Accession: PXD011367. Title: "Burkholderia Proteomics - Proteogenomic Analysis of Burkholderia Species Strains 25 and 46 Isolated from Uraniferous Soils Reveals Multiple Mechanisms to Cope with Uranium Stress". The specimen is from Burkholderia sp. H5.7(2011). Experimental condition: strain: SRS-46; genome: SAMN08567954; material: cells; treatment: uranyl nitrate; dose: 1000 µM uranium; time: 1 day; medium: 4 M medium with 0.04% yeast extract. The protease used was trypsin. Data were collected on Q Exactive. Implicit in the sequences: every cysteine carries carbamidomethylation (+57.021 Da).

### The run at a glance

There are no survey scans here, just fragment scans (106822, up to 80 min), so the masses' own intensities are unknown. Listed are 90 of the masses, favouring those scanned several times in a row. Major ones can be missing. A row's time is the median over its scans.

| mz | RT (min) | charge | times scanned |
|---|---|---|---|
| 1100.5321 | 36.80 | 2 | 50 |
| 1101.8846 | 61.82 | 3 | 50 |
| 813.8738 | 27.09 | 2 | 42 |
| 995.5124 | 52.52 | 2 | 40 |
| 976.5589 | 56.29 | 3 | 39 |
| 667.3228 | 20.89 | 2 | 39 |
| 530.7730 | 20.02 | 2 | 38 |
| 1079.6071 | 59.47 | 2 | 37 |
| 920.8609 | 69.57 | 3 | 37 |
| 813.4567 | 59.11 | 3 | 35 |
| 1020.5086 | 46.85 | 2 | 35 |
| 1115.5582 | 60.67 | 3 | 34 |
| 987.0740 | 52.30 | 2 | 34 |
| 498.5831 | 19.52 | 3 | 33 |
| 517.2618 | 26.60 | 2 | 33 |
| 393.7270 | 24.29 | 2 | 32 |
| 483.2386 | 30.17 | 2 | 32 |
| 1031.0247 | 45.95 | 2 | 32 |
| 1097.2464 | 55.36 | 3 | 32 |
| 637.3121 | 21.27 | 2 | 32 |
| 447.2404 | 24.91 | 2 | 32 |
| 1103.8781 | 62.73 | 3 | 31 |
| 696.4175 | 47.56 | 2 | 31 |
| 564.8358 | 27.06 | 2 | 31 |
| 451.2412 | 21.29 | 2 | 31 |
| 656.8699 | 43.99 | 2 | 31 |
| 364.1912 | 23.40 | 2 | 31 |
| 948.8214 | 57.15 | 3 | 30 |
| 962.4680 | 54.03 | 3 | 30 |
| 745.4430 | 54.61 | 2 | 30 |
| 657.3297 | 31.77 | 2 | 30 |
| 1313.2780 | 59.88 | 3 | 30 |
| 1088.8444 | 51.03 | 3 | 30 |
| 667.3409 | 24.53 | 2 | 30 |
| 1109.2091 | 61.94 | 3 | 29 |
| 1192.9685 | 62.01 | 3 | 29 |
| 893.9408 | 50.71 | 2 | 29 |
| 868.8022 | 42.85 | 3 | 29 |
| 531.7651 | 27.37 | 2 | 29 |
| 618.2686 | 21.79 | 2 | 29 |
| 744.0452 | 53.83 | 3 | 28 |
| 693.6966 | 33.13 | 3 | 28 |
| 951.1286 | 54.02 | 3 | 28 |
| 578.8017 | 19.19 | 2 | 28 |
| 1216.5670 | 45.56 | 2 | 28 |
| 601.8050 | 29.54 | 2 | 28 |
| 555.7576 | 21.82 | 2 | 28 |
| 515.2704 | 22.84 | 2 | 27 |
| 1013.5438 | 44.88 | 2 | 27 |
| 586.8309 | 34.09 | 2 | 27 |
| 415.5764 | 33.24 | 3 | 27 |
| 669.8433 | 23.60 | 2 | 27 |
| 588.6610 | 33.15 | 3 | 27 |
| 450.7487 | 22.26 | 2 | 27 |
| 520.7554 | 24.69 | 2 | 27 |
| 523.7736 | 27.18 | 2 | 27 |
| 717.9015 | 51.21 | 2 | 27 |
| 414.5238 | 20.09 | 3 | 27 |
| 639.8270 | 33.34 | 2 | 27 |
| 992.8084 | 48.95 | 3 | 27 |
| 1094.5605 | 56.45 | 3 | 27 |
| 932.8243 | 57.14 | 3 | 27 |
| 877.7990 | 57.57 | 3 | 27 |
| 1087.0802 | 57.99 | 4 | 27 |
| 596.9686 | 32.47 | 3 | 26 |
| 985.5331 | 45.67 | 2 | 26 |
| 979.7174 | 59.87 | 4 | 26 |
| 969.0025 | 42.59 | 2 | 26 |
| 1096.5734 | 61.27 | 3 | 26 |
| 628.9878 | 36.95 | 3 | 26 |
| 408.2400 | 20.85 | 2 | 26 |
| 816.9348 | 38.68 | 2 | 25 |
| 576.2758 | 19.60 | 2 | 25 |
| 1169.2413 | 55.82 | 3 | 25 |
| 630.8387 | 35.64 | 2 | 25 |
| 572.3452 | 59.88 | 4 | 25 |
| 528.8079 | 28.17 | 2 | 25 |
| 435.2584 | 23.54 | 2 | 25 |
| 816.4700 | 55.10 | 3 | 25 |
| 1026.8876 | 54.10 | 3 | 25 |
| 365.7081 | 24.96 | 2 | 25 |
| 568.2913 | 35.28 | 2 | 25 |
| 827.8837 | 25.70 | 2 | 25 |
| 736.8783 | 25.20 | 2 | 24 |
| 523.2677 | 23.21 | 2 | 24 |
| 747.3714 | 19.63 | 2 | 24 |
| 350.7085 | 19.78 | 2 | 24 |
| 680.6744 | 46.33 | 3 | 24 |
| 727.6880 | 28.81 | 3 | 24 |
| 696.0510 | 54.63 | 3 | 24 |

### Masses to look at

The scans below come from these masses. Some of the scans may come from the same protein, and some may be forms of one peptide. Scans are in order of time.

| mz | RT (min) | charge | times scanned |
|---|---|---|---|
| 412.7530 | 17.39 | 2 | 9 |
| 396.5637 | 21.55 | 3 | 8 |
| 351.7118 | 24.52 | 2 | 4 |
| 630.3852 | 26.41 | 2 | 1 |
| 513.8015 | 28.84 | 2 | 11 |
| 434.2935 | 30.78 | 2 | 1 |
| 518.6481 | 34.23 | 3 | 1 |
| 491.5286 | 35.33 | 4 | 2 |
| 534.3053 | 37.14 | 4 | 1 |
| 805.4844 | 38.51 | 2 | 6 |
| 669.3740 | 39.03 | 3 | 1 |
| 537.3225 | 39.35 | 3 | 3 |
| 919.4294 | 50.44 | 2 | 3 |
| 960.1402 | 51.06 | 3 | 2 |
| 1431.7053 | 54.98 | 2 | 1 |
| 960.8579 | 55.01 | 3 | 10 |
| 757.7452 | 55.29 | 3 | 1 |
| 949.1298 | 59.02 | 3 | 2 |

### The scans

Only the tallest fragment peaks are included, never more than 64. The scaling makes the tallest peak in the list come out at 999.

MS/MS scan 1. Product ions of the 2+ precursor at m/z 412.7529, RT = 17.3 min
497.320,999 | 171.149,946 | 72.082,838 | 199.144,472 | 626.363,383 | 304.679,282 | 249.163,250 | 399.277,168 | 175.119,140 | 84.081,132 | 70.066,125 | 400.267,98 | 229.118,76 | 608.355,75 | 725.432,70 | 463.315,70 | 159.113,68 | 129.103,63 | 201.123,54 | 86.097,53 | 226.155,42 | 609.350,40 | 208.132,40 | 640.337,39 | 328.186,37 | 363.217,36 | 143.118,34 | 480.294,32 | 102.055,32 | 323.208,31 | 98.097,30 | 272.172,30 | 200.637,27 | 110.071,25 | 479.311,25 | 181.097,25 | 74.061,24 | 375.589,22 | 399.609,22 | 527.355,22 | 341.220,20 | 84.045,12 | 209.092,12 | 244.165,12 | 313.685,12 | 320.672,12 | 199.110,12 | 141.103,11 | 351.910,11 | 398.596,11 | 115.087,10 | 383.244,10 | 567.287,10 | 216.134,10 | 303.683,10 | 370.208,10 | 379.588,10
Candidate: VVEPPKR
Estimated confidence: near certain
Peak labels:
70.066 → P immonium
72.082 → V immonium
84.045 → E-H2O immonium
84.081 → K-NH3 immonium
102.055 → E immonium
171.149 → a2
175.119 → y1
199.144 → b2
201.123 → internal VE-CO
226.155 → internal PK
229.118 → internal VE
249.163 → y4++
304.679 → y5-H2O++
313.685 → y5++
323.208 → internal PPK
328.186 → b3
363.217 → y6++
383.244 → y3-NH3
400.267 → y3
479.311 → y4-H2O
480.294 → y4-NH3
497.320 → y4
608.355 → y5-H2O
626.363 → y5
725.432 → y6

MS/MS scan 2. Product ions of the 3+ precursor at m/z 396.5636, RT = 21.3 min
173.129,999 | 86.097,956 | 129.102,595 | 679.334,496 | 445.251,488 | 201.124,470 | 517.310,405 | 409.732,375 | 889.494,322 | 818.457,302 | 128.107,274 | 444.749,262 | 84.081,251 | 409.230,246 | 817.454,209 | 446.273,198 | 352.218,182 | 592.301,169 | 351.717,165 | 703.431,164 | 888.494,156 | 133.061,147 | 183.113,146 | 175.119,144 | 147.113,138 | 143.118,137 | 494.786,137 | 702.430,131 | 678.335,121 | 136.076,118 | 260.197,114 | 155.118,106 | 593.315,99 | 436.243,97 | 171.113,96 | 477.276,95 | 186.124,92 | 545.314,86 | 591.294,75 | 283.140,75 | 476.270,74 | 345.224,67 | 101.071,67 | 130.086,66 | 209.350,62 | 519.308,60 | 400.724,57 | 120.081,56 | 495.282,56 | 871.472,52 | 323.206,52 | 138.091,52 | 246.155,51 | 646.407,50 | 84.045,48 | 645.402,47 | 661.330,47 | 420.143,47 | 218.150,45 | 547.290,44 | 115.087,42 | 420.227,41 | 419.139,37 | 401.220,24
Candidate: VTVADGKATVAR
Estimated confidence: near certain
Peak labels:
84.081 → K-NH3 immonium
173.129 → a2
175.119 → y1
183.113 → b2-H2O
201.124 → b2
246.155 → y2
323.206 → y6++
345.224 → y3
351.717 → y7++
409.230 → y8++
444.749 → y9++
446.273 → y4
517.310 → y5
645.402 → y6
702.430 → y7
817.454 → y8
871.472 → y9-NH3
888.494 → y9

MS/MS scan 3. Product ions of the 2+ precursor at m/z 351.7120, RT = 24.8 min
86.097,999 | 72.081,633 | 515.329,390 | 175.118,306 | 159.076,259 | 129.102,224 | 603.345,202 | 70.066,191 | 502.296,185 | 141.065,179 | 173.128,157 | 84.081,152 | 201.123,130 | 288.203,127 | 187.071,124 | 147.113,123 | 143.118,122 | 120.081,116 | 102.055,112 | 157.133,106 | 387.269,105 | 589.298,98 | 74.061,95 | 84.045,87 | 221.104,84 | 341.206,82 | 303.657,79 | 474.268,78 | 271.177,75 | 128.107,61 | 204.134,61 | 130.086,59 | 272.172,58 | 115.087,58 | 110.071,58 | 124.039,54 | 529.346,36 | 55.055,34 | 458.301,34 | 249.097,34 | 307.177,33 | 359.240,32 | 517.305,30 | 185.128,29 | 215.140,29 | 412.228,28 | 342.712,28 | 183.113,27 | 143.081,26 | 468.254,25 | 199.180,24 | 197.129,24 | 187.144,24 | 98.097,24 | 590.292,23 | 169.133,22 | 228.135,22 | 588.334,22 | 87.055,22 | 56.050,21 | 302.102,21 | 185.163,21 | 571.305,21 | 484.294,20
Candidate: VTIANGK
Estimated confidence: toss-up
Peak labels:
72.081 → V immonium
74.061 → T immonium
84.081 → K-NH3 immonium
86.097 → L/I immonium
87.055 → N immonium
129.102 → y1-H2O
130.086 → y1-NH3
147.113 → y1
173.128 → a2
183.113 → b2-H2O
201.123 → b2
204.134 → y2
502.296 → y5
603.345 → y6

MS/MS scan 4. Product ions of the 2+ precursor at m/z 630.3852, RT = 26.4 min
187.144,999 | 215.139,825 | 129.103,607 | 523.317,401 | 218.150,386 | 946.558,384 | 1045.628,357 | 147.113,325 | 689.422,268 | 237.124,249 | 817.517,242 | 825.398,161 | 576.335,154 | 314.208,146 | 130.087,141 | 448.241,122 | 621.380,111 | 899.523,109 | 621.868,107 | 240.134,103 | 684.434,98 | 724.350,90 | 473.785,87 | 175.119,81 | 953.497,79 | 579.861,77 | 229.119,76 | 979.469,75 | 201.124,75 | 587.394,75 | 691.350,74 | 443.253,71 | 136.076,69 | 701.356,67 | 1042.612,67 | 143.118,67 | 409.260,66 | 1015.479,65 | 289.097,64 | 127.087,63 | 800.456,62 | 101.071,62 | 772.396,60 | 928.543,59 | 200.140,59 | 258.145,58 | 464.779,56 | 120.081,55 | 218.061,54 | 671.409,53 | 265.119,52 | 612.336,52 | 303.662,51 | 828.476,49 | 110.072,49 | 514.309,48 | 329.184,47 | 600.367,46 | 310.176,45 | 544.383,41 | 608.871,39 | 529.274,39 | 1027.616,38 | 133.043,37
Candidate: TLVEKLKTEAK
Estimated confidence: near certain
Peak labels:
129.103 → y1-H2O
130.087 → y1-NH3
147.113 → y1
187.144 → a2
200.140 → y2-H2O
201.124 → y2-NH3
215.139 → b2
218.150 → y2
229.119 → internal VE
240.134 → internal EK-H2O
258.145 → internal EK
314.208 → b3
329.184 → y3-H2O
409.260 → y7++
443.253 → b4
448.241 → y4
464.779 → y8-H2O++
473.785 → y8++
514.309 → y9-H2O++
523.317 → y9++
576.335 → y5
579.861 → y10++
621.380 → prec-H2O++
621.868 → prec-NH3++
671.409 → y6-H2O
684.434 → b6
689.422 → y6
817.517 → y7
928.543 → y8-H2O
946.558 → y8
1027.616 → y9-H2O
1042.612 → b9
1045.628 → y9

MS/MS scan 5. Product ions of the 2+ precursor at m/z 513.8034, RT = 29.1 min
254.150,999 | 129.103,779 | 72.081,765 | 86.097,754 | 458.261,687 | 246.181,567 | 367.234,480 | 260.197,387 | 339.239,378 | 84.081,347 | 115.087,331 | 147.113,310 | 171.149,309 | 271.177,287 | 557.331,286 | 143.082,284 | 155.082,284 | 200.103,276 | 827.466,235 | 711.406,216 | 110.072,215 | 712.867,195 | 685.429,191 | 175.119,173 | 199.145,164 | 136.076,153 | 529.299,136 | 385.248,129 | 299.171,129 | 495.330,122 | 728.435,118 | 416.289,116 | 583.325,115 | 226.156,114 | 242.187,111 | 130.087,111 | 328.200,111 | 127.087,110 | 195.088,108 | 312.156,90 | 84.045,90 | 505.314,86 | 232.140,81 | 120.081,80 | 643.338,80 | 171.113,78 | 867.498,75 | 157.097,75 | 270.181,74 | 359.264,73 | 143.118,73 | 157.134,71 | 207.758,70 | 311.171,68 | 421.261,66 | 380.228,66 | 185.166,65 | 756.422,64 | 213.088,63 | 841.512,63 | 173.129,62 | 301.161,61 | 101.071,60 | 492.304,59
Candidate: AAGVK[Carbamyl]VPDVK
Estimated confidence: very likely
Peak labels:
72.081 → V immonium
84.081 → K-NH3 immonium
115.087 → a2
129.103 → y1-H2O
130.087 → y1-NH3
143.082 → b2
147.113 → y1
200.103 → b3
246.181 → y2
271.177 → a4
299.171 → b4
312.156 → internal VPD
328.200 → internal GVK[Carbamyl]
458.261 → y4
557.331 → y5
711.406 → y6-NH3
728.435 → y6
867.498 → y8-NH3

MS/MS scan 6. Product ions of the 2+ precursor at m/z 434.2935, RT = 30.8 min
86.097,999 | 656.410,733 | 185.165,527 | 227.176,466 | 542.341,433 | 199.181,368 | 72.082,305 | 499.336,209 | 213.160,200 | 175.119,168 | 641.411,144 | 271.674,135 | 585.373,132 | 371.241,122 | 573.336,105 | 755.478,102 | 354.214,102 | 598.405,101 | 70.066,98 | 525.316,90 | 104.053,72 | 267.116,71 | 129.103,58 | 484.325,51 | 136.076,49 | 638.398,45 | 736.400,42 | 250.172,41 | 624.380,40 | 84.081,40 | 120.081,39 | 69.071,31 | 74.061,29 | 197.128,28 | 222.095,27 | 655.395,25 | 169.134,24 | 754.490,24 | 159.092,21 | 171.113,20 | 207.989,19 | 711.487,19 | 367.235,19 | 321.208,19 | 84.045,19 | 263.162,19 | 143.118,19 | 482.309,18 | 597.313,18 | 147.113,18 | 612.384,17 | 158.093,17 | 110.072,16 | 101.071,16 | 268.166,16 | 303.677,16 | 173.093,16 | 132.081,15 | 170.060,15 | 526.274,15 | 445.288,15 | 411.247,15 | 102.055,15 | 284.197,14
Candidate: ILVPVK[Carbamyl]R
Estimated confidence: likely
Other possibilities: LLVPVK[Carbamyl]R, long shot
I/L variants: identical fragment masses.
Peak labels (best match):
70.066 → P immonium
72.082 → V immonium
86.097 → L/I immonium
158.093 → y1-NH3
169.134 → internal VP-CO
175.119 → y1
185.165 → internal LV-CO
197.128 → internal VP
199.181 → a2
213.160 → internal LV
227.176 → b2
263.162 → y4-NH3++
271.674 → y4++
321.208 → y5++
445.288 → y3
525.316 → y4-NH3
542.341 → y4
624.380 → y5-NH3
641.411 → y5
754.490 → y6

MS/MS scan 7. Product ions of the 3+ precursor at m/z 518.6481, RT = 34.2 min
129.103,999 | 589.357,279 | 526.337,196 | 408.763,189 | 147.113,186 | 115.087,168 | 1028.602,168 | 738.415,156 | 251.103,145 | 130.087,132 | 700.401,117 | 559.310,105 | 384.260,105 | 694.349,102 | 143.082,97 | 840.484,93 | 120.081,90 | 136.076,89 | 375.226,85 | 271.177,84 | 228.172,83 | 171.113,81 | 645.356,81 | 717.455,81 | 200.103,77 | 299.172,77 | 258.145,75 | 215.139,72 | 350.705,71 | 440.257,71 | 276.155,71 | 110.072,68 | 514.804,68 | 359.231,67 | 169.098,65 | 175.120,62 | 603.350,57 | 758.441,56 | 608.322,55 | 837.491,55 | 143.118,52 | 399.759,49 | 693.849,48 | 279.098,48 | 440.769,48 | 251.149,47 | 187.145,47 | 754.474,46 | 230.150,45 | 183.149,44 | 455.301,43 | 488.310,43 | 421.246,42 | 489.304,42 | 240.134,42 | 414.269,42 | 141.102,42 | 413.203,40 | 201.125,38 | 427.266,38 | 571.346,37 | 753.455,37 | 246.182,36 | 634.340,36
Against scan 5, this peptide measures about 527.33 Da heavier. Recurring here: scan 5's b2, b3, b4 and y1.
Candidate: AAGVKVPDVKTLVEK
Estimated confidence: near certain
Peak labels:
115.087 → a2
129.103 → y1-H2O
130.087 → y1-NH3
143.082 → b2
147.113 → y1
200.103 → b3
258.145 → y2-H2O
271.177 → a4
276.155 → y2
299.172 → b4
359.231 → y6++
375.226 → y3
384.260 → internal GVKV
399.759 → y7-H2O++
408.763 → y7++
427.266 → b5
488.310 → y4
514.804 → y9++
526.337 → b6
571.346 → y5-H2O
589.357 → y5
717.455 → y6
738.415 → b8
837.491 → b9
1028.602 → y9

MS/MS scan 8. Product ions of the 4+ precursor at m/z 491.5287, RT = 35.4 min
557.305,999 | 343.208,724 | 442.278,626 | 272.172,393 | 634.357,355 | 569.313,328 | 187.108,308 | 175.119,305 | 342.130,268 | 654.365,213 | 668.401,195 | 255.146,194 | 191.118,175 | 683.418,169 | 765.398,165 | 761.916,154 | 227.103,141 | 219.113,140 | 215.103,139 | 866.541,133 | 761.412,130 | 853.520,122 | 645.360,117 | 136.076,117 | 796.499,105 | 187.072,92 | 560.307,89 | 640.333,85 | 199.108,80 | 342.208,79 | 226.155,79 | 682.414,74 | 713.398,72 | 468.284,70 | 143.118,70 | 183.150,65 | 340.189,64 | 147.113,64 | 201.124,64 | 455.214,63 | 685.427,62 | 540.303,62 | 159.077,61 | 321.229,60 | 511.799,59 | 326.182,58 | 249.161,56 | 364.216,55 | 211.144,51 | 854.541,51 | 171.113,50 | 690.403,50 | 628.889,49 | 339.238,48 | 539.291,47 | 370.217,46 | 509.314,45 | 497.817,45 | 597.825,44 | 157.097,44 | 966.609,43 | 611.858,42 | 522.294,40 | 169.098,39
Candidate: KPLETVKPEDLGVDVAPR
Estimated confidence: near certain
Peak labels:
143.118 → internal LG-CO
157.097 → internal GV
169.098 → internal AP
171.113 → internal LG
175.119 → y1
183.150 → internal PL-CO
187.108 → internal VD-CO
199.108 → internal PE-CO
201.124 → internal TV
211.144 → internal PL
215.103 → internal VD
226.155 → b2
227.103 → internal PE
255.146 → y2-NH3
272.172 → y2
321.229 → b3-H2O
326.182 → y3-NH3
339.238 → b3
340.189 → internal PLE
342.130 → internal PED
343.208 → y3
442.278 → y4
455.214 → internal PEDL
468.284 → b4
511.799 → b9++
539.291 → y5-H2O
540.303 → internal PLETV
557.305 → y5
560.307 → b10-H2O++
569.313 → b10++
645.360 → b12-H2O++
654.365 → b12++
668.401 → b6
713.398 → y7
761.412 → b14++
761.916 → b14++ iso1
796.499 → b7

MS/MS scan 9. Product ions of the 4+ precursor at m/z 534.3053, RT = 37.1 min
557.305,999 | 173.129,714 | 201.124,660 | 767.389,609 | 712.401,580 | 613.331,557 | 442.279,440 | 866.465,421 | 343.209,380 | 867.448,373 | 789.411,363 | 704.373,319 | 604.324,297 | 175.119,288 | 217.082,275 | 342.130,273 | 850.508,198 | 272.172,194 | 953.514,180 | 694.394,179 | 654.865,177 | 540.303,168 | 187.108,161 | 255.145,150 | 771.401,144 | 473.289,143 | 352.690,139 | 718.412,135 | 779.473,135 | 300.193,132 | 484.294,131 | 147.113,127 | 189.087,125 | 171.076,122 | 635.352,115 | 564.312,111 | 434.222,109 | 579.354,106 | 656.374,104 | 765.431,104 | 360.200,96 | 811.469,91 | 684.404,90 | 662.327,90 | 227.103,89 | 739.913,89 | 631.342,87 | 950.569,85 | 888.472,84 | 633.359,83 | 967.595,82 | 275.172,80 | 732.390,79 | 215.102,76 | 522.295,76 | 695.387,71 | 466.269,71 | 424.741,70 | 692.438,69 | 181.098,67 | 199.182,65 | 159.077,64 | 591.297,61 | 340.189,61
Candidate: KKPLETVK[Carbamyl]PEDLGVDVAPR
Estimated confidence: long shot
Peak labels:
175.119 → y1
255.145 → y2-NH3
272.172 → y2
340.189 → internal PLE
342.130 → internal PED
343.209 → y3
442.279 → y4
540.303 → internal PLETV
557.305 → y5
579.354 → b5-NH3
654.865 → b11++
656.374 → y6
695.387 → y7-H2O
739.913 → b13++
779.473 → b7-NH3
950.569 → b8-NH3
967.595 → b8

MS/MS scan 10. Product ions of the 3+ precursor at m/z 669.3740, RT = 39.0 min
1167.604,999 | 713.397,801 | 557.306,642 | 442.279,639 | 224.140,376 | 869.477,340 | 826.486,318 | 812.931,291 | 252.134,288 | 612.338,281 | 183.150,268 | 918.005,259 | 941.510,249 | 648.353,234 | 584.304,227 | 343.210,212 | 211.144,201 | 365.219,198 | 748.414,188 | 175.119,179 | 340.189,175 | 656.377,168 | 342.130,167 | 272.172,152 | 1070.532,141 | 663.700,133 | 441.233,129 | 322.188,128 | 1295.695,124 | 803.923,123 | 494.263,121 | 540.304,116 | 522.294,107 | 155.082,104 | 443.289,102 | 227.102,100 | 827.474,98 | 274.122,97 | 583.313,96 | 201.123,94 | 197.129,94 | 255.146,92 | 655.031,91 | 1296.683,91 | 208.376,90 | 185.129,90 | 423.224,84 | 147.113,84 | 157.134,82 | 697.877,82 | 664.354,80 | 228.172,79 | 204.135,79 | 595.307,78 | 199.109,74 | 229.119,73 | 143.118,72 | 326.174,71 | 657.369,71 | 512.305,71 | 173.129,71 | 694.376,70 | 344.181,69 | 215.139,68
Against scan 8, the neutral mass is about 43.01 Da heavier. Recurring here: scan 8's y1, y2, y3, y4, y5 and y7.
Candidate: [Carbamyl]-KPLETVKPEDLGVDVAPR
Estimated confidence: likely
Other possibilities: K[Carbamyl]PLETVKPEDLGVDVAPR, long shot
Positional isomers that this scan does not fully resolve.
Peak labels (best match):
173.129 → internal TV-CO
175.119 → y1
183.150 → internal PL-CO
199.109 → internal PE-CO
201.123 → internal TV
211.144 → internal PL
227.102 → internal PE
228.172 → internal VK
229.119 → internal DL
252.134 → b2-NH3
255.146 → y2-NH3
272.172 → y2
326.174 → internal LET-H2O
340.189 → internal PLE
342.130 → internal PED
343.210 → y3
344.181 → internal LET
365.219 → b3-NH3
441.233 → internal PLET
442.279 → y4
494.263 → b4-NH3
540.304 → internal PLETV
557.306 → y5
584.304 → y11++
595.307 → b5-NH3
612.338 → b5
648.353 → y12++
656.377 → y6
663.700 → prec-NH3+++
694.376 → b6-NH3
713.397 → y7
748.414 → y14++
803.923 → y15-H2O++
812.931 → y15++
826.486 → y8
869.477 → y16++
918.005 → y17++
941.510 → y9
1167.604 → y11
1295.695 → y12

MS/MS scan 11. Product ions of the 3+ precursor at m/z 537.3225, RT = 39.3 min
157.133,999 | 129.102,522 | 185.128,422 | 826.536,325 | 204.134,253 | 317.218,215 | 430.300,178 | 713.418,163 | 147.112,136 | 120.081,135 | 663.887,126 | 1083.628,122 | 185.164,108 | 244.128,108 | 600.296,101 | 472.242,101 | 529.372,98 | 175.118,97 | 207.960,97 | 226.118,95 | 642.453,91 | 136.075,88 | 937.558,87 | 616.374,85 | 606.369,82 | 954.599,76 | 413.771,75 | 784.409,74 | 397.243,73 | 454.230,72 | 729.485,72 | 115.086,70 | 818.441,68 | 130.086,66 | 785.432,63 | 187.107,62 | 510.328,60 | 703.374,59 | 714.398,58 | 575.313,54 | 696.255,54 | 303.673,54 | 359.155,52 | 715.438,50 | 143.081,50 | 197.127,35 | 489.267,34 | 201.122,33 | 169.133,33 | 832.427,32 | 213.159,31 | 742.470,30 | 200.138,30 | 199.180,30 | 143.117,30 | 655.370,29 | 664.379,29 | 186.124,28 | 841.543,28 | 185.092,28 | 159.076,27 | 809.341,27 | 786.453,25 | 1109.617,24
Candidate: ALVDKEQPSLVILGK
Estimated confidence: near certain
Peak labels:
129.102 → y1-H2O
130.086 → y1-NH3
147.112 → y1
157.133 → a2
185.092 → internal PS
185.128 → b2
185.164 → internal LV-CO
186.124 → y2-H2O
187.107 → y2-NH3
201.122 → internal SL
204.134 → y2
213.159 → internal LV
226.118 → internal QP
244.128 → internal DK
317.218 → y3
397.243 → internal PSLV
413.771 → y8++
430.300 → y4
472.242 → internal VDKE
510.328 → internal PSLVI
529.372 → y5
606.369 → y11++
642.453 → y6
655.370 → y12-NH3++
663.887 → y12++
713.418 → y13++
729.485 → y7
784.409 → b7
826.536 → y8
937.558 → y9-NH3
954.599 → y9
1083.628 → y10

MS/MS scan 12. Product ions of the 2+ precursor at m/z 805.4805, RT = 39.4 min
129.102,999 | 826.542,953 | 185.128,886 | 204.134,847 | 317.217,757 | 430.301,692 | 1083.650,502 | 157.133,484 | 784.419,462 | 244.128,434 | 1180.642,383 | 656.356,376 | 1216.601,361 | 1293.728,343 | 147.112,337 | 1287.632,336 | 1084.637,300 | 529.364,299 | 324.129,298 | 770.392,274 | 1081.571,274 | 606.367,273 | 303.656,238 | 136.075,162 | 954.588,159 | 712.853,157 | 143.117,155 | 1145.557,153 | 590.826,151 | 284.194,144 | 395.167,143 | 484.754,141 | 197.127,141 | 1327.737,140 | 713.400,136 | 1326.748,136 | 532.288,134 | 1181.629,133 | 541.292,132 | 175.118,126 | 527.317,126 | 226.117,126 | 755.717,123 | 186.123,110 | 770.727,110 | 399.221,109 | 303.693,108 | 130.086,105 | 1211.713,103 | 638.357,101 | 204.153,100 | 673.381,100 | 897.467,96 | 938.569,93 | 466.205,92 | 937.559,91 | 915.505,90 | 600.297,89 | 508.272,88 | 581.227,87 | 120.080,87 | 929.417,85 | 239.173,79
Same neutral mass as scan 11, in a different charge state and at about the same time. The peaks in common include that scan's y2, y3, y4, y5, y8, y9, y10 and y11++.
Candidate: ALVDKEQPSLVILGK
Estimated confidence: near certain
Peak labels:
129.102 → y1-H2O
130.086 → y1-NH3
147.112 → y1
157.133 → a2
185.128 → b2
186.123 → y2-H2O
204.134 → y2
226.117 → internal QP
244.128 → internal DK
284.194 → b3
317.217 → y3
399.221 → b4
430.301 → y4
484.754 → b9++
527.317 → b5
529.364 → y5
532.288 → b10-H2O++
541.292 → b10++
590.826 → b11++
606.367 → y11++
638.357 → b6-H2O
656.356 → b6
784.419 → b7
826.542 → y8
937.559 → y9-NH3
938.569 → y9-NH3 iso1
954.588 → y9
1081.571 → b10
1083.650 → y10
1180.642 → b11
1211.713 → y11
1293.728 → b12
1326.748 → y12

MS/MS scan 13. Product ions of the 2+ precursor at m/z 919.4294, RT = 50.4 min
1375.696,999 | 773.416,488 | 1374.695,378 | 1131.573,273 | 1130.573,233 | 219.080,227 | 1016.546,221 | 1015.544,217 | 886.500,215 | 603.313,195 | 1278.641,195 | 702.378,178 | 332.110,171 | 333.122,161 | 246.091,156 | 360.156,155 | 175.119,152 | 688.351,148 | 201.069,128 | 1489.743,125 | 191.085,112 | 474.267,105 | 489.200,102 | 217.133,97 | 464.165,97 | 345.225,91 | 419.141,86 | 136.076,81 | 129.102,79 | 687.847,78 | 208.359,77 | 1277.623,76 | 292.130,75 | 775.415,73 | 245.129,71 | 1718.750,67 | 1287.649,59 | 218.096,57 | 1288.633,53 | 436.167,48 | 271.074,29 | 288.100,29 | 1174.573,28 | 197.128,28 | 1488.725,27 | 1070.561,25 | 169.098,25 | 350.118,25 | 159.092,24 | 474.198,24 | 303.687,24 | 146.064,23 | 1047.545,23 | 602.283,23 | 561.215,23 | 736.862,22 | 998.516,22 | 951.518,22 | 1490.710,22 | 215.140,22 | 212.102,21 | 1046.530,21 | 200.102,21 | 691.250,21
Candidate: MSMNPFDEIAVEEAVR
Estimated confidence: near certain
Peak labels:
175.119 → y1
191.085 → a2
201.069 → b2-H2O
212.102 → internal NP
217.133 → internal PF-CO
218.096 → internal MN-CO
219.080 → b2
245.129 → internal PF
246.091 → internal MN
332.110 → b3-H2O
333.122 → internal SMN
345.225 → y3
350.118 → b3
360.156 → internal PFD
436.167 → a4
464.165 → b4
474.198 → internal NPFD
474.267 → y4
489.200 → internal PFDE
561.215 → b5
602.283 → internal PFDEI
603.313 → y5
687.847 → y12++
691.250 → b6-NH3
702.378 → y6
773.416 → y7
886.500 → y8
998.516 → y9-NH3
1015.544 → y9
1016.546 → y9 iso1
1130.573 → y10
1131.573 → y10 iso1
1277.623 → y11
1374.695 → y12
1488.725 → y13

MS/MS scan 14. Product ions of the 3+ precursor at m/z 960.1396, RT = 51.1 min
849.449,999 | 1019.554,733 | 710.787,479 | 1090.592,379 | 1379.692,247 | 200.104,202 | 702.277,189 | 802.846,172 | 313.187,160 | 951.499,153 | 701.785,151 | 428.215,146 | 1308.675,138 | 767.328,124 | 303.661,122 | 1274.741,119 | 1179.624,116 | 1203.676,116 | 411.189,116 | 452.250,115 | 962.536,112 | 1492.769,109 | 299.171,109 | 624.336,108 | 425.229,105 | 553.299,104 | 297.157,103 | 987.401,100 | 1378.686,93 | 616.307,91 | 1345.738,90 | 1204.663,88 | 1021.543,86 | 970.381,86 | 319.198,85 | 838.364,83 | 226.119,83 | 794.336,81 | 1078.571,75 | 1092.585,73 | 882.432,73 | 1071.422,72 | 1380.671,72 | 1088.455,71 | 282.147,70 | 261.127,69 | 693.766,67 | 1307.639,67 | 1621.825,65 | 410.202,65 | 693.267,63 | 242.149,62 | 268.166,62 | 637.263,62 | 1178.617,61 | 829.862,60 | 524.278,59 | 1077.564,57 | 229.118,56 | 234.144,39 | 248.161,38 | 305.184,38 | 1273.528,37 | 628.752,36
Candidate: QAIDDDSNQTGQM[Oxidation]LAALAGLPQATFASK
Estimated confidence: near certain
Peak labels:
200.104 → b2
226.119 → internal PQ
229.118 → internal ID
234.144 → y2
242.149 → internal LAG
261.127 → internal M[Oxidation]L
268.166 → internal GLP
297.157 → internal PQA
303.661 → y6-H2O++
305.184 → y3
313.187 → b3
410.202 → b4-H2O
411.189 → b4-NH3
425.229 → y8++
428.215 → b4
452.250 → y4
553.299 → y5
616.307 → internal PQATFA
624.336 → y6
849.449 → y8
962.536 → y9
970.381 → b9-NH3
987.401 → b9
1019.554 → y10
1071.422 → b10-NH3
1088.455 → b10
1090.592 → y11
1203.676 → y12
1273.528 → b12
1345.738 → y14

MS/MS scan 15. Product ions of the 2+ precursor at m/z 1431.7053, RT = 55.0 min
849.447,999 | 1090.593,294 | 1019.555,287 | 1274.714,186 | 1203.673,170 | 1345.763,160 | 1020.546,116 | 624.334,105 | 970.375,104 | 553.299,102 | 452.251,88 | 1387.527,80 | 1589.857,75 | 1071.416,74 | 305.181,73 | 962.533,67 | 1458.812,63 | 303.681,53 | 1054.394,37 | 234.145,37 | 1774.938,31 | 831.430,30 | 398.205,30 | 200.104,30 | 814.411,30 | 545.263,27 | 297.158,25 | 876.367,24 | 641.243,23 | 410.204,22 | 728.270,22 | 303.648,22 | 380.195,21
Against scan 14, the neutral mass is about 16.00 Da lighter. Recurring here: that scan's y5, y6, y8, y9, y10, y11, y12 and y14.
Candidate: QAIDDDSNQTGQMLAALAGLPQATFASK
Estimated confidence: near certain
Peak labels:
200.104 → b2
234.145 → y2
297.158 → internal PQA
305.181 → y3
398.205 → internal PQAT
410.204 → b4-H2O
452.251 → y4
553.299 → y5
624.334 → y6
641.243 → b6-NH3
728.270 → b7-NH3
831.430 → y8-H2O
849.447 → y8
962.533 → y9
970.375 → b9-NH3
1019.555 → y10
1071.416 → b10-NH3
1090.593 → y11
1203.673 → y12
1274.714 → y13
1345.763 → y14
1387.527 → b13-NH3
1589.857 → y16
1774.938 → y18

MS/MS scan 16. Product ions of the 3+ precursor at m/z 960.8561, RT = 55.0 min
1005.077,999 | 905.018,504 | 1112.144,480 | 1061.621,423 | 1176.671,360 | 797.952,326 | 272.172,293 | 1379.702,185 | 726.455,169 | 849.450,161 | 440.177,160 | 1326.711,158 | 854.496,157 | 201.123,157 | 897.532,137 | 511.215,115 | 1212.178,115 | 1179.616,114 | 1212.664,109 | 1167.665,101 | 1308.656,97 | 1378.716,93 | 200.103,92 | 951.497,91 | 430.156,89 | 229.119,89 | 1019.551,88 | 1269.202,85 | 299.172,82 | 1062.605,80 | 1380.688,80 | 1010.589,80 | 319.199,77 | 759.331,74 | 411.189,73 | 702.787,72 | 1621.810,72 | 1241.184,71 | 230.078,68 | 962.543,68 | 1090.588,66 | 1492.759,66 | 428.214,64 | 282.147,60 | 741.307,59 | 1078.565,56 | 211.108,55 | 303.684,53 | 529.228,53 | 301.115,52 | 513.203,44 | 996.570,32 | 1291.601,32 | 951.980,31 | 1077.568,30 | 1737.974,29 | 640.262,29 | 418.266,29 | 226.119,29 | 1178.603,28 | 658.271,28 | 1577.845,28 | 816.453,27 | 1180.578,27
Candidate: EVDGGAETLSLTLPAVITTDLRLNEPR
Estimated confidence: very likely
Peak labels:
201.123 → a2
211.108 → b2-H2O
229.119 → b2
230.078 → internal DGG
272.172 → y2
301.115 → internal DGGA
440.177 → b5-H2O
511.215 → b6-H2O
529.228 → b6
640.262 → b7-H2O
658.271 → b7
741.307 → b8-H2O
797.952 → y14++
854.496 → y15++
897.532 → y7
905.018 → y16++
996.570 → y18-NH3++
1005.077 → y18++
1061.621 → y19++
1112.144 → y20++
1167.665 → y21-H2O++
1176.671 → y21++
1212.178 → y22++
1269.202 → y24++
1326.711 → y25++
Further peaks fit a co-eluting peptide: QAVEIAETNFNAAAAVATK (2+, m/z 960.00): b2 200.103, b3 299.172, y3 319.199, y4 418.266, b4 428.214, y11 1077.568

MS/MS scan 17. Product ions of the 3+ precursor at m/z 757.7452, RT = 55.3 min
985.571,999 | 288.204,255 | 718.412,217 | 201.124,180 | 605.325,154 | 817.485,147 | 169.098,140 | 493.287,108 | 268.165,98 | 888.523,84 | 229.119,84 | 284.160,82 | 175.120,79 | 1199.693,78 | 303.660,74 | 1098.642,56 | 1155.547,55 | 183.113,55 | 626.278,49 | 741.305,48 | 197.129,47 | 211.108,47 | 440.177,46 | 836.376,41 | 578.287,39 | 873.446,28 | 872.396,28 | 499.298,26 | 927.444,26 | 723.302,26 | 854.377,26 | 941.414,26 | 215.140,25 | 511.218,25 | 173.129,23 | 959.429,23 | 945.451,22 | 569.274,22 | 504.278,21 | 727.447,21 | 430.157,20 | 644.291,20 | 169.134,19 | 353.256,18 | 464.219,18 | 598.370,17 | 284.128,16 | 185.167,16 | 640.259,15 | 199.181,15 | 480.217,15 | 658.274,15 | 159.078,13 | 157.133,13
Against scan 16, this peptide measures about 609.33 Da lighter. The peaks in common include that scan's b2 and b7. Moved by the same mass, divided by the ion's charge: scan 16's y7 to 288.204 (y2 here), y14++ to 493.287 (y9++ here).
Candidate: EVDGGAETLSLTLPAVITTDLR
Estimated confidence: near certain
Peak labels:
169.098 → internal PA
175.120 → y1
197.129 → internal TL-H2O
201.124 → a2
211.108 → b2-H2O
215.140 → internal TL
229.119 → b2
268.165 → internal PAV
288.204 → y2
440.177 → b5-H2O
493.287 → y9++
504.278 → y4
511.218 → b6-H2O
605.325 → y5
640.259 → b7-H2O
658.274 → b7
718.412 → y6
741.305 → b8-H2O
817.485 → y7
854.377 → b9-H2O
872.396 → b9
888.523 → y8
941.414 → b10-H2O
959.429 → b10
985.571 → y9
1098.642 → y10
1155.547 → b12-H2O
1199.693 → y11

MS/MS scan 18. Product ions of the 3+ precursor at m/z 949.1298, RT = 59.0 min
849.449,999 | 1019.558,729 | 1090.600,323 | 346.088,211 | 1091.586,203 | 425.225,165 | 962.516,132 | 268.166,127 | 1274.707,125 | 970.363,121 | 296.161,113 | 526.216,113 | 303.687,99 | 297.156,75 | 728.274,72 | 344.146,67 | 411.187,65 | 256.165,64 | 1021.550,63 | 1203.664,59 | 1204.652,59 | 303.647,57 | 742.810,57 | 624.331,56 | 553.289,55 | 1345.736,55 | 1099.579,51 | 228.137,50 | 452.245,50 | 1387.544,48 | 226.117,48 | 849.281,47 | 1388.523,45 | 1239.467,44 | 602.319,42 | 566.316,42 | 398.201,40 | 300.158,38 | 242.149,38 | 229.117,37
Against scan 15, the neutral mass is about 17.03 Da lighter. Shared peaks include scan 15's y6, y8, y9, y10, y11, y12, y13 and y14.
Candidate: [Gln->pyro-Glu]-QAIDDDSNQTGQMLAALAGLPQATFASK
Estimated confidence: near certain
Peak labels:
226.117 → internal PQ
229.117 → internal ID
242.149 → internal LAG
256.165 → internal LAA
268.166 → a3
296.161 → b3
297.156 → internal PQA
344.146 → internal IDD
346.088 → internal DDD
398.201 → internal PQAT
411.187 → b4
425.225 → y8++
452.245 → y4
526.216 → b5
553.289 → y5
624.331 → y6
728.274 → b7
849.449 → y8
962.516 → y9
970.363 → b9
1019.558 → y10
1090.600 → y11
1203.664 → y12
1239.467 → b12-NH3
1274.707 → y13
1345.736 → y14
1387.544 → b13

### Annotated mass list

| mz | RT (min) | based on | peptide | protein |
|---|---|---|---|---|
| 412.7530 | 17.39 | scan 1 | VVEPPKR | Electron transfer flavoprotein subunit beta (A0A0J5ZHX1) |
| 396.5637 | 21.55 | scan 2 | VTVADGKATVAR | Electron transfer flavoprotein subunit beta (A0A0J5ZHX1) |
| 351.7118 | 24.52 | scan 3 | VTIANGK (only a guess) | a variant or close relative of Electron transfer flavoprotein subunit beta (A0A0J5ZHX1), if the peptide is right |
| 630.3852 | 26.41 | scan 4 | TLVEKLKTEAK | Electron transfer flavoprotein subunit beta (A0A0J5ZHX1) |
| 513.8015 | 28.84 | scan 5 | AAGVK[Carbamyl]VPDVK | Electron transfer flavoprotein subunit beta (A0A0J5ZHX1) |
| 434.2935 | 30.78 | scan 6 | ILVPVK[Carbamyl]R (I or L uncertain) | Electron transfer flavoprotein subunit beta (A0A0J5ZHX1) |
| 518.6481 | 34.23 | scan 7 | AAGVKVPDVKTLVEK | Electron transfer flavoprotein subunit beta (A0A0J5ZHX1) |
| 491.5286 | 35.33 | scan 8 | KPLETVKPEDLGVDVAPR | Electron transfer flavoprotein subunit beta (A0A0J5ZHX1) |
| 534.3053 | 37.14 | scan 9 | KKPLETVK[Carbamyl]PEDLGVDVAPR (only a guess) | Electron transfer flavoprotein subunit beta (A0A0J5ZHX1), if the peptide is right |
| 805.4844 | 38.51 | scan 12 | ALVDKEQPSLVILGK | a variant or close relative of Electron transfer flavoprotein subunit beta (A0A0J5ZHX1) |
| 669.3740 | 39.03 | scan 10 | [Carbamyl]-KPLETVKPEDLGVDVAPR (site uncertain) | Electron transfer flavoprotein subunit beta (A0A0J5ZHX1) |
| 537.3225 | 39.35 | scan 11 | ALVDKEQPSLVILGK | a variant or close relative of Electron transfer flavoprotein subunit beta (A0A0J5ZHX1) |
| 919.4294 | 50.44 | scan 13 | MSMNPFDEIAVEEAVR | Electron transfer flavoprotein subunit beta (A0A0J5ZHX1) |
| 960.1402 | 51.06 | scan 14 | QAIDDDSNQTGQM[Oxidation]LAALAGLPQATFASK | Electron transfer flavoprotein subunit beta (A0A0J5ZHX1) |
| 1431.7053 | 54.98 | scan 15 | QAIDDDSNQTGQMLAALAGLPQATFASK | Electron transfer flavoprotein subunit beta (A0A0J5ZHX1) |
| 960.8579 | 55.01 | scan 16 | EVDGGAETLSLTLPAVITTDLRLNEPR | Electron transfer flavoprotein subunit beta (A0A0J5ZHX1) |
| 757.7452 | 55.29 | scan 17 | EVDGGAETLSLTLPAVITTDLR | Electron transfer flavoprotein subunit beta (A0A0J5ZHX1) |
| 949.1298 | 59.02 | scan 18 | [Gln->pyro-Glu]-QAIDDDSNQTGQMLAALAGLPQATFASK | Electron transfer flavoprotein subunit beta (A0A0J5ZHX1) |

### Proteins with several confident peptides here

- Scans 1, 2, 4, 5, 6, 7, 8, 10, 11, 12, 13, 14, 15, 16, 17 and 18: 12 peptides of Electron transfer flavoprotein subunit beta (VL15_26675, A0A0J5ZHX1, Burkholderia cepacia) or of its close relatives. Scans 3 and 9 may belong here too.